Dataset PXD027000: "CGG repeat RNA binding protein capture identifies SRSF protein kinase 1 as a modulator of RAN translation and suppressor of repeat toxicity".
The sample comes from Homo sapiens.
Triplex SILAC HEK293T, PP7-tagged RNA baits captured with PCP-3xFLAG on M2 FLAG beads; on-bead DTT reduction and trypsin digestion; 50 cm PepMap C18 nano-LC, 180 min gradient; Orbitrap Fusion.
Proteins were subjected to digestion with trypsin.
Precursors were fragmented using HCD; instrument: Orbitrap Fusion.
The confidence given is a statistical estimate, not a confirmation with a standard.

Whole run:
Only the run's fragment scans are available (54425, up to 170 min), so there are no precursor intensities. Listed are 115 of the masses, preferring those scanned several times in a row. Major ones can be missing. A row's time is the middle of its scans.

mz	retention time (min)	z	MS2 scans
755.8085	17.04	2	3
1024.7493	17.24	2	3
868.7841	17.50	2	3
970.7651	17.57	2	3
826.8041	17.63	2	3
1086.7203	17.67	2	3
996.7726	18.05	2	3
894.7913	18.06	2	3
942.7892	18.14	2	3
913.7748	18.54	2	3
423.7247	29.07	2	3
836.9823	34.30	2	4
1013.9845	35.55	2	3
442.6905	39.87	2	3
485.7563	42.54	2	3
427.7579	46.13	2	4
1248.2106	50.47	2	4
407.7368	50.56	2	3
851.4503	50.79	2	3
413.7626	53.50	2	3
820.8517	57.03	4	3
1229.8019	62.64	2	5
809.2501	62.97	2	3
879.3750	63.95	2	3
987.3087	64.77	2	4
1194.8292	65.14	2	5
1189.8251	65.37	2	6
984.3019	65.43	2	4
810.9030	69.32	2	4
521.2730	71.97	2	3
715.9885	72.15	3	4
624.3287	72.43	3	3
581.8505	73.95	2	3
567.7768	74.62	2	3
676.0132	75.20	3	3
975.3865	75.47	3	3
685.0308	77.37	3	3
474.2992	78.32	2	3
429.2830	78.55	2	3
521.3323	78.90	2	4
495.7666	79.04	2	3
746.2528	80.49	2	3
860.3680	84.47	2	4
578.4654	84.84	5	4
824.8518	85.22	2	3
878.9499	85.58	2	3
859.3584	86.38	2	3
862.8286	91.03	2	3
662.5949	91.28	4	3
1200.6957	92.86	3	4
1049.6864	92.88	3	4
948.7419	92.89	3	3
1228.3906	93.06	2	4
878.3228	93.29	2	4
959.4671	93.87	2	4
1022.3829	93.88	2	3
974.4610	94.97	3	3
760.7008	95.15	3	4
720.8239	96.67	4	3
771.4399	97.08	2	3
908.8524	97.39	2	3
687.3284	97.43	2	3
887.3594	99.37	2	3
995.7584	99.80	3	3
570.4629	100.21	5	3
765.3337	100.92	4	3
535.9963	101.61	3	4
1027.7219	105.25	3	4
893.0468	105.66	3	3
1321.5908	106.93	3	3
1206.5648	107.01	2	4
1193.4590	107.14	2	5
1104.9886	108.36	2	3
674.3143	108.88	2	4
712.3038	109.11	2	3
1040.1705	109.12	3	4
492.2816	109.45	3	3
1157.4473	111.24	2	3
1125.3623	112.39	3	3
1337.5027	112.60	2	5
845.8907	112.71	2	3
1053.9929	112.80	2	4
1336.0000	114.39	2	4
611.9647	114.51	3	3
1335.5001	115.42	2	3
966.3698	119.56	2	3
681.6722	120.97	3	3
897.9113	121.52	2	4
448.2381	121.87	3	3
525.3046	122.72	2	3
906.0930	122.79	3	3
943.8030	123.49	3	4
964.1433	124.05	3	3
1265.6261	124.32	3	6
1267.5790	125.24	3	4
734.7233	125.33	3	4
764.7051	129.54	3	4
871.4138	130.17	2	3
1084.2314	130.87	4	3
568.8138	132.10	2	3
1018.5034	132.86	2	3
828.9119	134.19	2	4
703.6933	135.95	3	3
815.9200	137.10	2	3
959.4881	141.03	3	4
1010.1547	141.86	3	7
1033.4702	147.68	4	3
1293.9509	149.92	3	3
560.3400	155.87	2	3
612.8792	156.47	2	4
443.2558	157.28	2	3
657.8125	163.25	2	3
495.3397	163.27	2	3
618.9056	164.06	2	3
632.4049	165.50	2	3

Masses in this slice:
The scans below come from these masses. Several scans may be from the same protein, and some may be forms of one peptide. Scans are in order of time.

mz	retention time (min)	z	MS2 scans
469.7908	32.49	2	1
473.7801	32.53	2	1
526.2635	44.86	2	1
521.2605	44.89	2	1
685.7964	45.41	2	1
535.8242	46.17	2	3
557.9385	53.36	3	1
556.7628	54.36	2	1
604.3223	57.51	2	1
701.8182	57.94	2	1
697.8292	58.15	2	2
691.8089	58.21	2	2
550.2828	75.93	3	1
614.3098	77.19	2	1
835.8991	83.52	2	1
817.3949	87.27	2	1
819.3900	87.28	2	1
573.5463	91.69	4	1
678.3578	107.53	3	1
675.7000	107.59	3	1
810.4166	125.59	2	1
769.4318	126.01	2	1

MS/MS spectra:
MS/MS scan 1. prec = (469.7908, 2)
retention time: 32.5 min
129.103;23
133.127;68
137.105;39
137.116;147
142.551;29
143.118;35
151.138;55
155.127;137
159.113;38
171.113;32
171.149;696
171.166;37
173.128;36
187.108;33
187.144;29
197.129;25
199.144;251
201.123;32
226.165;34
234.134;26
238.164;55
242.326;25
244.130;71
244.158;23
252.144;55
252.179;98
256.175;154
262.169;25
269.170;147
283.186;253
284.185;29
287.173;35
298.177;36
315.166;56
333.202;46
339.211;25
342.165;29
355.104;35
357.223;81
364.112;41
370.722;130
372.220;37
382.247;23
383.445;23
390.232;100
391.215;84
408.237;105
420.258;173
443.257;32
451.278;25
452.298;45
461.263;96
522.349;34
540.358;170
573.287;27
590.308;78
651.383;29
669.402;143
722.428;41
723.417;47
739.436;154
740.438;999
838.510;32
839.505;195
Call: VVAEK[Label:2H(4)]QEK[Label:2H(4)]
Conf.: firm, 99%
Alternative assignments: none in contention
From: Putative RNA-binding protein Luc7-like 2 (LUC7L2, Q9Y383)
Peak identities: 740.438 is y6 | 171.149 is a2 | 199.144 is b2 | 839.505 is y7 | 420.258 is y7(2+) | 540.358 is y4 | 669.402 is y5 | 370.722 is y6(2+) | 408.237 is y3 | 390.232 is y3-18 | 461.263 is int(AEK[Label:2H(4)]Q) | 391.215 is y3-17 | 133.127 is y1-18 | 151.138 is y1 | 723.417 is y6-17 | 722.428 is y6-18 | 143.118 is int(VA-28) | 522.349 is y4-18 | 171.113 is int(VA) | 262.169 is y2-18

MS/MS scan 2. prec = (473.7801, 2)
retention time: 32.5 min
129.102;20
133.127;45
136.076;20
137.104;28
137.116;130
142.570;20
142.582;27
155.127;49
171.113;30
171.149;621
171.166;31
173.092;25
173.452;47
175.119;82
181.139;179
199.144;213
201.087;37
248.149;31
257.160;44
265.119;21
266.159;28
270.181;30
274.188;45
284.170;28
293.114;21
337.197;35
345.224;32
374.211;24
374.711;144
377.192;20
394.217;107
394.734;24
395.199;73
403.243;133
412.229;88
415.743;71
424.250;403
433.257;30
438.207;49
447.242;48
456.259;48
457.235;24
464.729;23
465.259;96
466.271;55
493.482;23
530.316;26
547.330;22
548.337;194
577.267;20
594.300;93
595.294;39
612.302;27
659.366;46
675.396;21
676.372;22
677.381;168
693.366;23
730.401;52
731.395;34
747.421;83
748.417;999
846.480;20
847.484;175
Against scan 1, this peptide measures about 7.98 Da heavier. Shared peaks include scan 1's b2. Shifted by that mass, divided by the ion's charge: scan 1's y4 to 548.337, y5 to 677.381, y6 to 748.417, y6(2+) to 374.711, y7 to 847.484.
Call: VVAEK[Label:13C(6)15N(2)]QEK[Label:13C(6)15N(2)]
Conf.: firm, 99%
Alternative assignments: none in contention
From: Putative RNA-binding protein Luc7-like 2 (LUC7L2, Q9Y383)
Peak identities: 748.417 is y6 | 171.149 is a2 | 424.250 is y7(2+) | 199.144 is b2 | 548.337 is y4 | 847.484 is y7 | 677.381 is y5 | 374.711 is y6(2+) | 137.116 is y1-18 | 394.217 is y3-18 | 412.229 is y3 | 395.199 is y3-17 | 730.401 is y6-18 | 155.127 is y1 | 659.366 is y5-18 | 201.087 is int(AE) | 337.197 is int(AEK[Label:13C(6)15N(2)]) | 731.395 is y6-17 | 270.181 is b3 | 171.113 is int(VA) | 284.170 is y2 | 266.159 is y2-18 | 173.092 is int(AE-28)

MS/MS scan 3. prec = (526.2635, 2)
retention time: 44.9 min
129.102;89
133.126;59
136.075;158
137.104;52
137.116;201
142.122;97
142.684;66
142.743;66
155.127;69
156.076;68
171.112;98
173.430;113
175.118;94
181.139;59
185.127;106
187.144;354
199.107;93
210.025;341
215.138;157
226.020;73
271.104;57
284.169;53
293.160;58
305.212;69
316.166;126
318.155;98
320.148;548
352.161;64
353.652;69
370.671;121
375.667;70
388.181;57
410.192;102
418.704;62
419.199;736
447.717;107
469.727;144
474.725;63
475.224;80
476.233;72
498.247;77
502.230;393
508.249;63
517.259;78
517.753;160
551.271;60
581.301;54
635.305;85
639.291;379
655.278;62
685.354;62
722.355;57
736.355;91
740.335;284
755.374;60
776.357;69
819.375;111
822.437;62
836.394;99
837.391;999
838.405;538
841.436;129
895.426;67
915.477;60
Call: LTPTHGEMR[Label:13C(6)15N(4)]
Conf.: firm, 99%
Alternative assignments: none in contention
From: ATP-binding cassette sub-family F member 1 (ABCF1, Q8NE71)
Peak identities: 837.391 is y7 | 419.199 is y7(2+) | 320.148 is y5(2+) | 502.230 is y4 | 639.291 is y5 | 187.144 is a2 | 740.335 is y6 | 517.753 is precursor-17(2+) | 215.138 is b2 | 469.727 is y8(2+) | 316.166 is y2 | 370.671 is y6(2+) | 819.375 is y7-18 | 185.127 is y1 | 410.192 is y7-18(2+) | 171.112 is int(TP-28) | 199.107 is int(TP) | 736.355 is b7 | 517.259 is precursor-18(2+)

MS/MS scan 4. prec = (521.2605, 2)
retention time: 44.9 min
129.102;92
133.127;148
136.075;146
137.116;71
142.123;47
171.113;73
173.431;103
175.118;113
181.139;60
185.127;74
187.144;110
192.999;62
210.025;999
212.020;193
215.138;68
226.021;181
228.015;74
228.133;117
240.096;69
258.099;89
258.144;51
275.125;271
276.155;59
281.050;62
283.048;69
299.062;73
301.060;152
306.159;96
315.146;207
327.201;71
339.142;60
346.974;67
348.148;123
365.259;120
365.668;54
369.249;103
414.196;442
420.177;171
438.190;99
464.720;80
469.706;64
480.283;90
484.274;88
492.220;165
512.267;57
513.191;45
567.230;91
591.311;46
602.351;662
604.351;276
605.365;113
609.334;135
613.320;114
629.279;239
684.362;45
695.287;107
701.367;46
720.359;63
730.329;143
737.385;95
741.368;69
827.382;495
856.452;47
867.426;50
Compared with scan 3, this peptide measures about 10.01 Da lighter. The peaks in common include that scan's b2. Shifted by that mass, divided by the ion's charge: scan 3's y1 to 175.118, y2 to 306.159, y4 to 492.220, y5 to 629.279, y5(2+) to 315.146.
Call: LTPTHGEMR
Conf.: firm, 99%
Alternative assignments: none in contention
From: ATP-binding cassette sub-family F member 1 (ABCF1, Q8NE71)
Peak identities: 827.382 is y7 | 414.196 is y7(2+) | 629.279 is y5 | 315.146 is y5(2+) | 492.220 is y4 | 730.329 is y6 | 175.118 is y1 | 187.144 is a2 | 306.159 is y2 | 464.720 is y8(2+) | 215.138 is b2 | 365.668 is y6(2+)

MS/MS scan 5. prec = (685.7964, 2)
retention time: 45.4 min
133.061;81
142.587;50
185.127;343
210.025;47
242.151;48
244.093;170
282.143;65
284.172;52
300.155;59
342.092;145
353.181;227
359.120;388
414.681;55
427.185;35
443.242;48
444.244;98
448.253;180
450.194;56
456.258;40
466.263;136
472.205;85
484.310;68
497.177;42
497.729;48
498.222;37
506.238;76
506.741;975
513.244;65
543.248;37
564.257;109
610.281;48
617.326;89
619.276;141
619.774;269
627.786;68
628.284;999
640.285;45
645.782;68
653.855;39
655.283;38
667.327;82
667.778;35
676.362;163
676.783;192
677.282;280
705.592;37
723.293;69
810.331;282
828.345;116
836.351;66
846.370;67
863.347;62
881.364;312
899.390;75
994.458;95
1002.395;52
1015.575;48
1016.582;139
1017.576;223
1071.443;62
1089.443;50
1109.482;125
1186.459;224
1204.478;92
Call: DQDLASC[Carbamidomethyl]DR[Label:13C(6)15N(4)]DR[Label:13C(6)15N(4)]
Conf.: firm, 99%
Alternative assignments: none in contention
From: Putative RNA-binding protein Luc7-like 2 (LUC7L2, Q9Y383)
Peak identities: 628.284 is y10(2+) | 506.741 is y8(2+) | 359.120 is b3 | 185.127 is y1 | 677.282 is precursor-17(2+) | 619.774 is y10-17(2+) | 1186.459 is b10 | 448.253 is y3-18 | 244.093 is b2 | 342.092 is b3-17 | 619.276 is y10-18(2+) | 466.263 is y3 | 1109.482 is y9-18 | 564.257 is y9(2+) | 994.458 is y8-18 | 472.205 is b4 | 899.390 is y7 | 282.143 is y2-18 | 1071.443 is b9 | 300.155 is y2 | 450.194 is y7(2+) | 414.681 is y6(2+)

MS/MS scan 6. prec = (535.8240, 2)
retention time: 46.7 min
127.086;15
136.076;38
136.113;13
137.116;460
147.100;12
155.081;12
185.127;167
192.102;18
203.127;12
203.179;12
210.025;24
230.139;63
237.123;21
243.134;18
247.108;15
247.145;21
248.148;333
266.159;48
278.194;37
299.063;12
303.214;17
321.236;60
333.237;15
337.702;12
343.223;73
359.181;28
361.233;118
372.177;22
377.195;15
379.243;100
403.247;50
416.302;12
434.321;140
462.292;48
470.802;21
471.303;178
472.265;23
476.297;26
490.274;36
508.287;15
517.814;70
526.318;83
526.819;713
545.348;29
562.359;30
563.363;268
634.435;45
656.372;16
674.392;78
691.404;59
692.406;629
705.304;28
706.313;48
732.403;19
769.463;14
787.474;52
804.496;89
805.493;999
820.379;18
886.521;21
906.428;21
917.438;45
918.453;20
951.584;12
Call: EK[Label:13C(6)15N(2)]LEELK[Label:13C(6)15N(2)]R[Label:13C(6)15N(4)]
Conf.: firm, 99%
Alternative assignments: none in contention
From: Putative RNA-binding protein Luc7-like 2 (LUC7L2, Q9Y383)
Peak identities: 805.493 is y6 | 526.819 is precursor-18(2+) | 692.406 is y5 | 248.148 is b2-18 | 563.363 is y4 | 471.303 is y7(2+) | 185.127 is y1 | 434.321 is y3 | 361.233 is b3-18 | 379.243 is b3 | 674.392 is y5-18 | 321.236 is y2 | 787.474 is y6-18 | 403.247 is y6(2+) | 266.159 is b2 | 490.274 is b4-18 | 545.348 is y4-18 | 372.177 is int(LEE) | 886.521 is b7 | 732.403 is b6-18 | 243.134 is int(LE) | 508.287 is b4 | 337.702 is y5-18(2+)

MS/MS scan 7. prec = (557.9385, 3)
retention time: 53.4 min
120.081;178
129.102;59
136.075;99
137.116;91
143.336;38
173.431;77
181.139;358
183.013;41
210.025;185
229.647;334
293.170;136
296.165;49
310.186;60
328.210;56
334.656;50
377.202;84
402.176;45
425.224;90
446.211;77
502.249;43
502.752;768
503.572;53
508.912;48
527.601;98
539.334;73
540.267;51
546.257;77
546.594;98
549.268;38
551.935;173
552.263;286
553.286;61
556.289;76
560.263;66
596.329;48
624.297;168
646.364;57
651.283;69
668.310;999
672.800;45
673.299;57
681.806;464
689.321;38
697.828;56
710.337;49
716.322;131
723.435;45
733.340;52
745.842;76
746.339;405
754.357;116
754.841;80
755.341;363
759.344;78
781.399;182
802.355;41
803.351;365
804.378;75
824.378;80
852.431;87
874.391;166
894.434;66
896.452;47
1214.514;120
Call: FR[Label:13C(6)]DQDLASC[Carbamidomethyl]DR[Label:13C(6)]DR[Label:13C(6)]
Conf.: firm, 99%
Alternative assignments: none in contention
From: Putative RNA-binding protein Luc7-like 2 (LUC7L2, Q9Y383)
Peak identities: 668.310 is b5 | 502.752 is y8(2+) | 681.806 is y11(2+) | 746.339 is b12(2+) | 803.351 is y6-17 | 181.139 is y1 | 229.647 is y3(2+) | 552.263 is precursor-17(3+) | 781.399 is b6 | 120.081 is immonium F | 551.935 is precursor-18(3+) | 624.297 is y10(2+) | 874.391 is y7-17 | 293.170 is b2-17 | 716.322 is y5-17 | 1214.514 is b10 | 754.357 is y12-17(2+) | 425.224 is b3 | 852.431 is b7 | 446.211 is y7(2+) | 556.289 is y4-17 | 651.283 is b5-17 | 560.263 is y9(2+) | 553.286 is b4 | 673.299 is y11-17(2+) | 733.340 is y5 | 334.656 is b5(2+) | 296.165 is y2 | 508.912 is y12(3+) | 402.176 is y6-17(2+) | 672.800 is y11-18(2+) | 802.355 is y6-18

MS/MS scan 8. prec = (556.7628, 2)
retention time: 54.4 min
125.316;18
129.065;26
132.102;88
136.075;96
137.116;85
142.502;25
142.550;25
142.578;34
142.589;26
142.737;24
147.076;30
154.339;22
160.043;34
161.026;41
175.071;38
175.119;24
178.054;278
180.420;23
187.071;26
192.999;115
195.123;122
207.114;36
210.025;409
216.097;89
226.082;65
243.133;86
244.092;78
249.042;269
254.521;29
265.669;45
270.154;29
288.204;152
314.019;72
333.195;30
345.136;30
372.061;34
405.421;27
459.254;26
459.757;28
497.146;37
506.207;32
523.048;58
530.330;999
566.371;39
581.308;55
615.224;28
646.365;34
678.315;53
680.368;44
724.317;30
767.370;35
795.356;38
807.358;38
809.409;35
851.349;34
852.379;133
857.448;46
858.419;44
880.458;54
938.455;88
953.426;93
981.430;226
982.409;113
Call: SSEER[Label:13C(6)]EAGEI
Conf.: firm, 99%
Alternative assignments: none in contention
From: Putative RNA-binding protein Luc7-like 2 (LUC7L2, Q9Y383)
Peak identities: 981.430 is b9 | 852.379 is b8 | 953.426 is a9 | 938.455 is y8 | 132.102 is y1 | 243.133 is y2-18 | 680.368 is y6 | 175.071 is b2 | 795.356 is b7 | 809.409 is y7 | 724.317 is b6 | 147.076 is a2

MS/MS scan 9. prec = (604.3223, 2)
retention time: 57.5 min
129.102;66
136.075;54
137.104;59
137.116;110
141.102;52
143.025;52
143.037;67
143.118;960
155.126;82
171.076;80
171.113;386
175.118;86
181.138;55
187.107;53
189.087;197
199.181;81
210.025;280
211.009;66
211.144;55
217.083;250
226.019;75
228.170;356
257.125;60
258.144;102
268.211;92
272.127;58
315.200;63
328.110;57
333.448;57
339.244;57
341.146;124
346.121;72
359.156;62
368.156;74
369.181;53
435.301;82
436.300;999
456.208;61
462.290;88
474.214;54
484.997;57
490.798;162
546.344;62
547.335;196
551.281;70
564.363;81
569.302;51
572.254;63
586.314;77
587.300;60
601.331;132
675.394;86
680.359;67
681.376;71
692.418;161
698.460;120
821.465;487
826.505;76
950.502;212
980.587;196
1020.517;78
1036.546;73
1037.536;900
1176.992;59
Call: AVSEEQQPALK[Label:13C(6)15N(2)]
Conf.: firm, 99%
Alternative assignments: none in contention
From: ATP-binding cassette sub-family F member 1 (ABCF1, Q8NE71)
Peak identities: 436.300 is y4 | 143.118 is a2 | 1037.536 is y9 | 821.465 is y7 | 171.113 is b2 | 217.083 is int(SE) | 950.502 is y8 | 189.087 is int(SE-28) | 547.335 is y5-17 | 692.418 is y6 | 137.116 is y1-18 | 258.144 is b3 | 268.211 is y2 | 675.394 is y6-17 | 155.126 is y1 | 564.363 is y5 | 1020.517 is y9-17 | 346.121 is int(SEE) | 257.125 is int(QQ) | 339.244 is y3 | 187.107 is int(VS) | 369.181 is b4-18

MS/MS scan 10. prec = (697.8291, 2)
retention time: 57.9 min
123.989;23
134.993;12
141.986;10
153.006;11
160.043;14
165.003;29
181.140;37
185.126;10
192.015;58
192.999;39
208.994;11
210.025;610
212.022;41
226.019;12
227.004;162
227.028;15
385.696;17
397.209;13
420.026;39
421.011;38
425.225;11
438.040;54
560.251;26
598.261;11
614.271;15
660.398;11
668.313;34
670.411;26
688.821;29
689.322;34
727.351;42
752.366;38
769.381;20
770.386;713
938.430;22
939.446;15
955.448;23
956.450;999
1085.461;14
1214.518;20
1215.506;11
Compared with scan 7, this peptide measures about 277.15 Da lighter. Recurring here: that scan's b3, b5, b10 and y1.
Call: FR[Label:13C(6)]DQDLASC[Carbamidomethyl]DR[Label:13C(6)]
Conf.: fair, 75%
Alternative assignments: none in contention
From: Putative RNA-binding protein Luc7-like 2 (LUC7L2, Q9Y383), if the peptide is right
Peak identities: 727.351 is y6 | 181.140 is y1 | 689.322 is precursor-17(2+) | 668.313 is b5 | 688.821 is precursor-18(2+) | 1214.518 is b10 | 614.271 is y5 | 939.446 is b8 | 1085.461 is y9 | 425.225 is b3

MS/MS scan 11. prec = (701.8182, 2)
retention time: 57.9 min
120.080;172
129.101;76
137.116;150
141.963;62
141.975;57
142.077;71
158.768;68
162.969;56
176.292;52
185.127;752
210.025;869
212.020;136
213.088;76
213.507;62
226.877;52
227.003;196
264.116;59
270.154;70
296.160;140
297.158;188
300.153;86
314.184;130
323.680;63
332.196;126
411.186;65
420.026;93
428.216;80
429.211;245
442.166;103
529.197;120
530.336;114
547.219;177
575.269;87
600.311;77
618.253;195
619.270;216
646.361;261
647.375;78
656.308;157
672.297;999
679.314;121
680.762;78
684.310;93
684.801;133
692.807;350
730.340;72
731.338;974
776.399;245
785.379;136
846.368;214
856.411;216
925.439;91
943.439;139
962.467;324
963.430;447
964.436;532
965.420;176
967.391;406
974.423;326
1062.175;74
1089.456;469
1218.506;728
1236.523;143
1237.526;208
Call: FR[Label:13C(6)15N(4)]DQDLASC[Carbamidomethyl]DR[Label:13C(6)15N(4)]
Conf.: firm, 99%
Alternative assignments: none in contention
From: Putative RNA-binding protein Luc7-like 2 (LUC7L2, Q9Y383)
Peak identities: 672.297 is b5 | 731.338 is y6 | 185.127 is y1 | 1218.506 is b10 | 1089.456 is y9 | 692.807 is precursor-18(2+) | 974.423 is y8 | 429.211 is b3 | 856.411 is b7 | 619.270 is y10-18(2+) | 846.368 is y7 | 618.253 is y5 | 297.158 is b2-17 | 547.219 is y4 | 120.080 is immonium F | 943.439 is b8 | 785.379 is b6 | 314.184 is b2 | 925.439 is b8-18 | 300.153 is y2 | 428.216 is int(QDLA)

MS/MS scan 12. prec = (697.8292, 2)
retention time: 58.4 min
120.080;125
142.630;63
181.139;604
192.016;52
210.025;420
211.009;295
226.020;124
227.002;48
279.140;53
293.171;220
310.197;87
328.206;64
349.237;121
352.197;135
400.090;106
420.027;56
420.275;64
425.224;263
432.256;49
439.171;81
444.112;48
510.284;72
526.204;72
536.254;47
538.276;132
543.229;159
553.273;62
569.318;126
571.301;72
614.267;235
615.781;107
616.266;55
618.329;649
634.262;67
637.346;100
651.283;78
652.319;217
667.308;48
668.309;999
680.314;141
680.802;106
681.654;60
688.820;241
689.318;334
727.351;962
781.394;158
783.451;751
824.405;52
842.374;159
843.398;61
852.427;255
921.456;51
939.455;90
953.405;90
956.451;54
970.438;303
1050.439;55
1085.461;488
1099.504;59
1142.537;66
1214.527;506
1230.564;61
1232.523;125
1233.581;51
Against scan 7, the neutral mass is about 277.15 Da lighter. Shared peaks include that scan's b3, b5, b6, b7, b10 and y1.
Call: FR[Label:13C(6)]DQDLASC[Carbamidomethyl]DR[Label:13C(6)]
Conf.: firm, 99%
Alternative assignments: none in contention
From: Putative RNA-binding protein Luc7-like 2 (LUC7L2, Q9Y383)
Peak identities: 668.309 is b5 | 727.351 is y6 | 181.139 is y1 | 1214.527 is b10 | 1085.461 is y9 | 689.318 is precursor-17(2+) | 970.438 is y8 | 425.224 is b3 | 852.427 is b7 | 688.820 is precursor-18(2+) | 614.267 is y5 | 293.171 is b2-17 | 543.229 is y4 | 842.374 is y7 | 781.394 is b6 | 120.080 is immonium F | 615.781 is y10-17(2+) | 953.405 is y8-17 | 939.455 is b8 | 310.197 is b2 | 439.171 is y3-17 | 651.283 is b5-17 | 526.204 is y4-17 | 1230.564 is y10-17 | 1099.504 is b9 | 279.140 is y2-17 | 921.456 is b8-18 | 536.254 is b4-17

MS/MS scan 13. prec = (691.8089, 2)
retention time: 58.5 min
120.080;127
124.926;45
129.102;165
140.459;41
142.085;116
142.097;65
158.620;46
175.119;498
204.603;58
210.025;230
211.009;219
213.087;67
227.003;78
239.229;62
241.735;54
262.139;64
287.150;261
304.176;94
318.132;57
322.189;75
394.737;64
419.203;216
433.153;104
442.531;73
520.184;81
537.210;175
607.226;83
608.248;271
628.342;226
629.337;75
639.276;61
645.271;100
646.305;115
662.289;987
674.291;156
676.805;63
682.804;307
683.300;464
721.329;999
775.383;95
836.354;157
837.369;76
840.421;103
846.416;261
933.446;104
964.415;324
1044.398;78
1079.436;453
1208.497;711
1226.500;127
Call: FRDQDLASC[Carbamidomethyl]DR
Conf.: firm, 99%
Alternative assignments: none in contention
From: Putative RNA-binding protein Luc7-like 2 (LUC7L2, Q9Y383)
Peak identities: 721.329 is y6 | 662.289 is b5 | 1208.497 is b10 | 175.119 is y1 | 683.300 is precursor-17(2+) | 1079.436 is y9 | 964.415 is y8 | 682.804 is precursor-18(2+) | 608.248 is y5 | 846.416 is b7 | 287.150 is b2-17 | 419.203 is b3 | 537.210 is y4 | 836.354 is y7 | 120.080 is immonium F | 433.153 is y3-17 | 933.446 is b8 | 645.271 is b5-17 | 775.383 is b6 | 304.176 is b2 | 520.184 is y4-17

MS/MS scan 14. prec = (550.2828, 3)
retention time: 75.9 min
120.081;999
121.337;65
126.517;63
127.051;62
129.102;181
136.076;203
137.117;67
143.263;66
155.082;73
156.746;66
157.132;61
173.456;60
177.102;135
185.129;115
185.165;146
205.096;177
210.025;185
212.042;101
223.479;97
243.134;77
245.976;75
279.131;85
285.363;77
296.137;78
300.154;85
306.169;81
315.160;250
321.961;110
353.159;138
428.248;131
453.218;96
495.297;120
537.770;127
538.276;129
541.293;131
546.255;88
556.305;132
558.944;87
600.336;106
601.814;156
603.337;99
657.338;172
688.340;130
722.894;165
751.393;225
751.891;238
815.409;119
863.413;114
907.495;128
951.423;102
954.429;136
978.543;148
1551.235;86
Call: FGLESHAHTIQIC[Carbamidomethyl]K[Label:13C(6)15N(2)]
Conf.: firm, 99%
Alternative assignments: none in contention
From: ATP-binding cassette sub-family F member 1 (ABCF1, Q8NE71)
Peak identities: 120.081 is immonium F | 315.160 is y2 | 751.891 is y13(2+)+i | 751.393 is y13(2+) | 205.096 is b2 | 657.338 is y11-18(2+) | 722.894 is y12(2+) | 601.814 is y10(2+) | 978.543 is y8 | 177.102 is a2 | 556.305 is y4 | 428.248 is y3 | 538.276 is b10-18(2+) | 907.495 is y7 | 296.137 is int(SHA) | 137.117 is y1-18

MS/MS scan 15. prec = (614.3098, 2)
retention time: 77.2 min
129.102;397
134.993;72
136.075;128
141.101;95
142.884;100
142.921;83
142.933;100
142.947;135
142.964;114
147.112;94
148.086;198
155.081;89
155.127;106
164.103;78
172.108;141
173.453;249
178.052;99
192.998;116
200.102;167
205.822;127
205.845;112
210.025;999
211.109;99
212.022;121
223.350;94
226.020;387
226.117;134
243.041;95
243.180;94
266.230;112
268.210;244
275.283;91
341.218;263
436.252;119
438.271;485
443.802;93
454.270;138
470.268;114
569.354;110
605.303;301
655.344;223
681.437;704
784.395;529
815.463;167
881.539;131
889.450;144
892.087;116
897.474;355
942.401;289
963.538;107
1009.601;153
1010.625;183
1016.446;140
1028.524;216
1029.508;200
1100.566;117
Call: QAMLENASDIK[Label:13C(6)15N(2)]
Conf.: firm, 99%
Alternative assignments: none in contention
From: ATP-binding cassette sub-family F member 1 (ABCF1, Q8NE71)
Peak identities: 784.395 is y7 | 897.474 is y8 | 605.303 is precursor-18(2+) | 942.401 is b9-18 | 268.210 is y2 | 655.344 is y6 | 1028.524 is y9 | 200.102 is b2 | 172.108 is a2 | 470.268 is y4 | 155.127 is y1

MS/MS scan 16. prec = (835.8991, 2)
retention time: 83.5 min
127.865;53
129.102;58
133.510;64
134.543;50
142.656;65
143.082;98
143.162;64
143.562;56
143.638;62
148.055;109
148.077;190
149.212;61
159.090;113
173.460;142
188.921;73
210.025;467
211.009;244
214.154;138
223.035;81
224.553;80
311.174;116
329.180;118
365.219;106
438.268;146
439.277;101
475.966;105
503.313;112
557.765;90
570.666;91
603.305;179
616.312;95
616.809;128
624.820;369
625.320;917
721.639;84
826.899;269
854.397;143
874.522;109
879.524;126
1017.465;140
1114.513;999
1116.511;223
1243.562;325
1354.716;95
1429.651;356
Call: QLSVEPYSQEEAER[Label:13C(6)]
Conf.: fair, 80%
Alternative assignments: none in contention
From: Zinc finger protein 593 (ZNF593, O00488), if the peptide is right
Peak identities: 1114.513 is y9 | 1429.651 is y12 | 1243.562 is y10 | 826.899 is precursor-18(2+) | 854.397 is y7 | 1017.465 is y8 | 214.154 is a2 | 329.180 is b3 | 311.174 is b3-18 | 557.765 is y9(2+)

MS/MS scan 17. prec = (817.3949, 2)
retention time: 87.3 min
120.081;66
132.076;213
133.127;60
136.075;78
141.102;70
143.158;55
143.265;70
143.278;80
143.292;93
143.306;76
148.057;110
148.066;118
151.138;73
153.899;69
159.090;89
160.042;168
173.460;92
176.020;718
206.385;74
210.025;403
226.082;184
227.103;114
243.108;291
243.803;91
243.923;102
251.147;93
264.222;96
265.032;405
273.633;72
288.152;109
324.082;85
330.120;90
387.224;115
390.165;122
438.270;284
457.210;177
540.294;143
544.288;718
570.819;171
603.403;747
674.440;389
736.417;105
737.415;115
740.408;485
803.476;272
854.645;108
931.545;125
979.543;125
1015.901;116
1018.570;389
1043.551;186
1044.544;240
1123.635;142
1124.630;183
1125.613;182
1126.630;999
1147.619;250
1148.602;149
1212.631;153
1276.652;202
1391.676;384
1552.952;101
Call: NQDEESQEAPELLK[Label:2H(4)]
Conf.: firm, 99%
Alternative assignments: none in contention
From: ATP-binding cassette sub-family F member 1 (ABCF1, Q8NE71)
Peak identities: 603.403 is y5 | 674.440 is y6 | 1018.570 is y9 | 1391.676 is y12 | 243.108 is b2 | 803.476 is y7 | 1147.619 is y10 | 1276.652 is y11 | 226.082 is b2-17 | 931.545 is y8 | 264.222 is y2 | 151.138 is y1 | 133.127 is y1-18

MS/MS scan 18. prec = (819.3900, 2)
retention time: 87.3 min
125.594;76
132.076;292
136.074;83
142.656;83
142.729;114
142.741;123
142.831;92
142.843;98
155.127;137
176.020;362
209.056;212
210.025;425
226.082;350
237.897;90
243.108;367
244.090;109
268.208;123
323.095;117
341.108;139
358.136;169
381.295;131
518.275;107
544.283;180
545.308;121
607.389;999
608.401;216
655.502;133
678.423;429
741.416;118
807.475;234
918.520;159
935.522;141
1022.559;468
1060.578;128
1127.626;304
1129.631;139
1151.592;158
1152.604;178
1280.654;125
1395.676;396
Against scan 17, this peptide measures about 3.99 Da heavier. Recurring here: scan 17's b2. Moved by the same mass: that scan's y1 to 155.127, y2 to 268.208, y5 to 607.389, y6 to 678.423, y7 to 807.475.
Call: NQDEESQEAPELLK[Label:13C(6)15N(2)]
Conf.: firm, 99%
Alternative assignments: none in contention
From: ATP-binding cassette sub-family F member 1 (ABCF1, Q8NE71)
Peak identities: 607.389 is y5 | 1022.559 is y9 | 678.423 is y6 | 1395.676 is y12 | 243.108 is b2 | 226.082 is b2-17 | 807.475 is y7 | 1152.604 is y10+i | 358.136 is b3 | 918.520 is y8-17 | 1151.592 is y10 | 935.522 is y8 | 341.108 is b3-17 | 155.127 is y1 | 381.295 is y3 | 1280.654 is y11 | 268.208 is y2 | 244.090 is int(QD)

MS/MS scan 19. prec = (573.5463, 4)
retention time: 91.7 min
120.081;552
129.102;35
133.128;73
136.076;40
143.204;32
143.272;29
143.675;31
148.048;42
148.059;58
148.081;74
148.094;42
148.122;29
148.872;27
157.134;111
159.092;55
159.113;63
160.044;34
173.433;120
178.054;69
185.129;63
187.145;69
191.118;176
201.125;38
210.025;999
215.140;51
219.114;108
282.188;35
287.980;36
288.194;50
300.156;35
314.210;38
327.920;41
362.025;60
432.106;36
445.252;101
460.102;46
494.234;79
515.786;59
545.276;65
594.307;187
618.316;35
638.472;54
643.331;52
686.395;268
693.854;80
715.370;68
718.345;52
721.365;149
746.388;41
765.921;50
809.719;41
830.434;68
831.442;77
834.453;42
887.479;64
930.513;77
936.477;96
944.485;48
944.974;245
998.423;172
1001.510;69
Call: FAALDNEEEDK[Label:2H(4)]EEEIIK[Label:2H(4)]EK[Label:2H(4)]
Conf.: tentative, 55%
Alternative assignments: none in contention
From: ATP-binding cassette sub-family F member 1 (ABCF1, Q8NE71), if the peptide is right
Peak identities: 120.081 is immonium F | 944.974 is y15(2+) | 191.118 is a2 | 219.114 is b2 | 936.477 is y15-17(2+) | 133.128 is y1-18 | 1001.510 is y16(2+) | 715.370 is y18(3+) | 830.434 is y13(2+) | 638.472 is y5 | 765.921 is y12(2+) | 300.156 is int(ALD)

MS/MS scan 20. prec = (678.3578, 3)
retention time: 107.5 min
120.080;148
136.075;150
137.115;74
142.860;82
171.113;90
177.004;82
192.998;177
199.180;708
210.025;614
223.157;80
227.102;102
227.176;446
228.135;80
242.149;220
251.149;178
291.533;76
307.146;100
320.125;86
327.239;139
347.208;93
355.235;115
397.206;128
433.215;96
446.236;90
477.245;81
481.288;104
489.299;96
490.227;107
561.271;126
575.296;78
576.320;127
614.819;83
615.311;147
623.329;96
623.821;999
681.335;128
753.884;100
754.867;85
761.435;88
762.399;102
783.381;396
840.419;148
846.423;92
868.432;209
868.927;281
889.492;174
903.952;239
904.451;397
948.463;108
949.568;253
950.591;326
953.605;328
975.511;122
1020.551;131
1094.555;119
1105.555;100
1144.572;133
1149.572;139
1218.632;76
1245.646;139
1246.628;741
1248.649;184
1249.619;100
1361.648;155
Call: ILAGLGFDPEMQNR[Label:13C(6)15N(4)]PTQK[Label:13C(6)15N(2)]
Conf.: firm, 99%
Alternative assignments: none in contention
From: ATP-binding cassette sub-family F member 1 (ABCF1, Q8NE71)
Peak identities: 623.821 is y10(2+) | 1246.628 is y10 | 199.180 is a2 | 227.176 is b2 | 904.451 is y16(2+)+i | 783.381 is y13(2+) | 868.927 is y15(2+)+i | 903.952 is y16(2+) | 242.149 is int(LAG) | 868.432 is y15(2+) | 889.492 is y7 | 1361.648 is y11 | 120.080 is immonium F | 615.311 is y10-17(2+) | 1149.572 is y9 | 327.239 is a4 | 1144.572 is b11 | 1020.551 is y8 | 681.335 is y11(2+) | 355.235 is b4 | 481.288 is y4 | 227.102 is int(PE) | 171.113 is int(GL) | 761.435 is y6 | 320.125 is int(GFD) | 754.867 is y12(2+) | 614.819 is y10-18(2+) | 228.135 is int(GLG) | 575.296 is y9(2+) | 137.115 is y1-18

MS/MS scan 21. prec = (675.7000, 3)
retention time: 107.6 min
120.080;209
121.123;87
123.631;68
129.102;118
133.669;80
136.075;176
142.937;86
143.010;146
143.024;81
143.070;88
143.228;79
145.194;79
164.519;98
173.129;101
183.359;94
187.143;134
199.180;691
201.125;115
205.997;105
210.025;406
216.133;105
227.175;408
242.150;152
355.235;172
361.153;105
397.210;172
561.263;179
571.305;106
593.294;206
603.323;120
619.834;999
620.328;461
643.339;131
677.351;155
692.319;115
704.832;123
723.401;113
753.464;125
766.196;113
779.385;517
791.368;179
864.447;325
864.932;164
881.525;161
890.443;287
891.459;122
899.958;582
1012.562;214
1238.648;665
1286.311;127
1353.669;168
Relative to scan 20, the neutral mass is about 7.97 Da lighter. Recurring here: that scan's b2 and b4. Shifted by that mass, divided by the ion's charge: scan 20's y6 to 753.464, y7 to 881.525, y8 to 1012.562, y9(2+) to 571.305, y10 to 1238.648.
Call: ILAGLGFDPEMQNR[Label:13C(6)]PTQK[Label:2H(4)]
Conf.: firm, 99%
Alternative assignments: none in contention
From: ATP-binding cassette sub-family F member 1 (ABCF1, Q8NE71)
Peak identities: 619.834 is y10(2+) | 199.180 is a2 | 1238.648 is y10 | 899.958 is y16(2+) | 779.385 is y13(2+) | 227.175 is b2 | 864.447 is y15(2+) | 1012.562 is y8 | 120.080 is immonium F | 355.235 is b4 | 1353.669 is y11 | 864.932 is b16-18(2+) | 881.525 is y7 | 677.351 is y11(2+) | 242.150 is int(LAG) | 753.464 is y6 | 891.459 is y16-17(2+) | 571.305 is y9(2+)

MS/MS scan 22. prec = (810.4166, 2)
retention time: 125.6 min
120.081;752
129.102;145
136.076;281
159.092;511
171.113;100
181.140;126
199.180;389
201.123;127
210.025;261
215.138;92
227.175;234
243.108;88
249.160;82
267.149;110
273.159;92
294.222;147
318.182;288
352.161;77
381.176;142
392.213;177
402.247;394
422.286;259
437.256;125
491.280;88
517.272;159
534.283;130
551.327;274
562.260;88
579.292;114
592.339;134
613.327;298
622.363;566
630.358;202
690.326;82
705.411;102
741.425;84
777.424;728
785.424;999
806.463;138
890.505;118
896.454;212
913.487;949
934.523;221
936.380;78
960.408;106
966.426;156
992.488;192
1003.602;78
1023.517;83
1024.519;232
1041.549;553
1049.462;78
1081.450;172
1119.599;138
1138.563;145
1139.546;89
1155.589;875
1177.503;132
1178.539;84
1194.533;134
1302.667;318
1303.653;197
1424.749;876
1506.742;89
Call: IGFFNQQYAEQLR[Label:13C(6)]
Conf.: firm, 99%
Alternative assignments: none in contention
From: ATP-binding cassette sub-family F member 1 (ABCF1, Q8NE71)
Peak identities: 785.424 is y6 | 913.487 is y7 | 1155.589 is y9 | 120.081 is immonium F | 622.363 is y5 | 1041.549 is y8 | 1302.667 is y10 | 318.182 is b3 | 136.076 is immonium Y | 551.327 is y4 | 422.286 is y3 | 1024.519 is y8-17 | 896.454 is y7-17 | 294.222 is y2 | 1138.563 is y9-17 | 181.140 is y1 | 579.292 is b5 | 171.113 is b2 | 1506.742 is y12 | 562.260 is b5-17 | 243.108 is int(NQ) | 1023.517 is y8-18 | 690.326 is b6-17

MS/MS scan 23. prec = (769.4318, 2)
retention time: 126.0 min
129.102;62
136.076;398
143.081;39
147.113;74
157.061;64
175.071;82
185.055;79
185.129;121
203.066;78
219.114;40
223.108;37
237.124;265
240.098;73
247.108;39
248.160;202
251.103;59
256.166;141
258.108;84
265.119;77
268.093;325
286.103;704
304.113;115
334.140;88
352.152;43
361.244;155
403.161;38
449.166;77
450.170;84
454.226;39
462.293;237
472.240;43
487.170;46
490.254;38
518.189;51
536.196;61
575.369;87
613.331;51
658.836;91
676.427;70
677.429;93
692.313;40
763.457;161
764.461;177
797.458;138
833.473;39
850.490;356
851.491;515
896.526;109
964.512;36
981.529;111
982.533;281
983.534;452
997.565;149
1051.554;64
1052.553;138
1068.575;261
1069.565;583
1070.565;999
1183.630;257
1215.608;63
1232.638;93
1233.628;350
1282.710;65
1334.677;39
Call: LAAVDATVNQVLASR[Label:13C(6)15N(4)]
Conf.: tentative, 60%
Alternative assignments: none in contention
From: Protein disulfide-isomerase A6 (PDIA6, Q15084), if the peptide is right
Peak identities: 983.534 is b10 | 1183.630 is y11 | 997.565 is y9 | 256.166 is b3 | 797.458 is y7 | 185.129 is b2 | 896.526 is y8 | 1282.710 is y12

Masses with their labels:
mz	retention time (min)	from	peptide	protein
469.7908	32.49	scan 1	VVAEK[Label:2H(4)]QEK[Label:2H(4)]	LUC7L2
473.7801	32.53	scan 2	VVAEK[Label:13C(6)15N(2)]QEK[Label:13C(6)15N(2)]	LUC7L2
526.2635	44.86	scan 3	LTPTHGEMR[Label:13C(6)15N(4)]	ABCF1
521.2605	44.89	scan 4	LTPTHGEMR	ABCF1
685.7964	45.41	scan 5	DQDLASC[Carbamidomethyl]DR[Label:13C(6)15N(4)]DR[Label:13C(6)15N(4)]	LUC7L2
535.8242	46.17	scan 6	EK[Label:13C(6)15N(2)]LEELK[Label:13C(6)15N(2)]R[Label:13C(6)15N(4)]	LUC7L2
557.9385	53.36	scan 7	FR[Label:13C(6)]DQDLASC[Carbamidomethyl]DR[Label:13C(6)]DR[Label:13C(6)]	LUC7L2
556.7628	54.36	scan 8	SSEER[Label:13C(6)]EAGEI	LUC7L2
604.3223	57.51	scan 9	AVSEEQQPALK[Label:13C(6)15N(2)]	ABCF1
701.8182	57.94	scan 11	FR[Label:13C(6)15N(4)]DQDLASC[Carbamidomethyl]DR[Label:13C(6)15N(4)]	LUC7L2
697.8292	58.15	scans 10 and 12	FR[Label:13C(6)]DQDLASC[Carbamidomethyl]DR[Label:13C(6)]	LUC7L2
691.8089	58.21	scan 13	FRDQDLASC[Carbamidomethyl]DR	LUC7L2
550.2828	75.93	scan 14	FGLESHAHTIQIC[Carbamidomethyl]K[Label:13C(6)15N(2)]	ABCF1
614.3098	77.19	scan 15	QAMLENASDIK[Label:13C(6)15N(2)]	ABCF1
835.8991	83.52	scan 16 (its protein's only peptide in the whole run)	QLSVEPYSQEEAER[Label:13C(6)] (uncertain)	ZNF593, if the peptide is right (rests on one peptide)
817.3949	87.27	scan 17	NQDEESQEAPELLK[Label:2H(4)]	ABCF1
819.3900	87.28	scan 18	NQDEESQEAPELLK[Label:13C(6)15N(2)]	ABCF1
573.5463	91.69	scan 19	FAALDNEEEDK[Label:2H(4)]EEEIIK[Label:2H(4)]EK[Label:2H(4)] (uncertain)	ABCF1, if the peptide is right
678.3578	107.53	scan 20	ILAGLGFDPEMQNR[Label:13C(6)15N(4)]PTQK[Label:13C(6)15N(2)]	ABCF1
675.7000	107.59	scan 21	ILAGLGFDPEMQNR[Label:13C(6)]PTQK[Label:2H(4)]	ABCF1
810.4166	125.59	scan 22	IGFFNQQYAEQLR[Label:13C(6)]	ABCF1
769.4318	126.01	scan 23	LAAVDATVNQVLASR[Label:13C(6)15N(4)] (uncertain)	PDIA6, if the peptide is right

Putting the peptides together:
- Scans 1, 2, 5, 6, 7, 8, 11, 12 and 13: 6 peptides of Putative RNA-binding protein Luc7-like 2 (LUC7L2, Q9Y383). These scans cover residues 223-238, 340-352 and 383-392 of its 392 residues. Scan 10 may belong here too.
- Scans 3, 4, 9, 14, 15, 17, 18, 20, 21 and 22: 7 peptides of ATP-binding cassette sub-family F member 1 (ABCF1, Q8NE71). These scans cover residues 164-174, 295-305, 434-451, 590-603, 675-683, 690-702 and 729-742 of its 845 residues. Scan 19 may belong here too.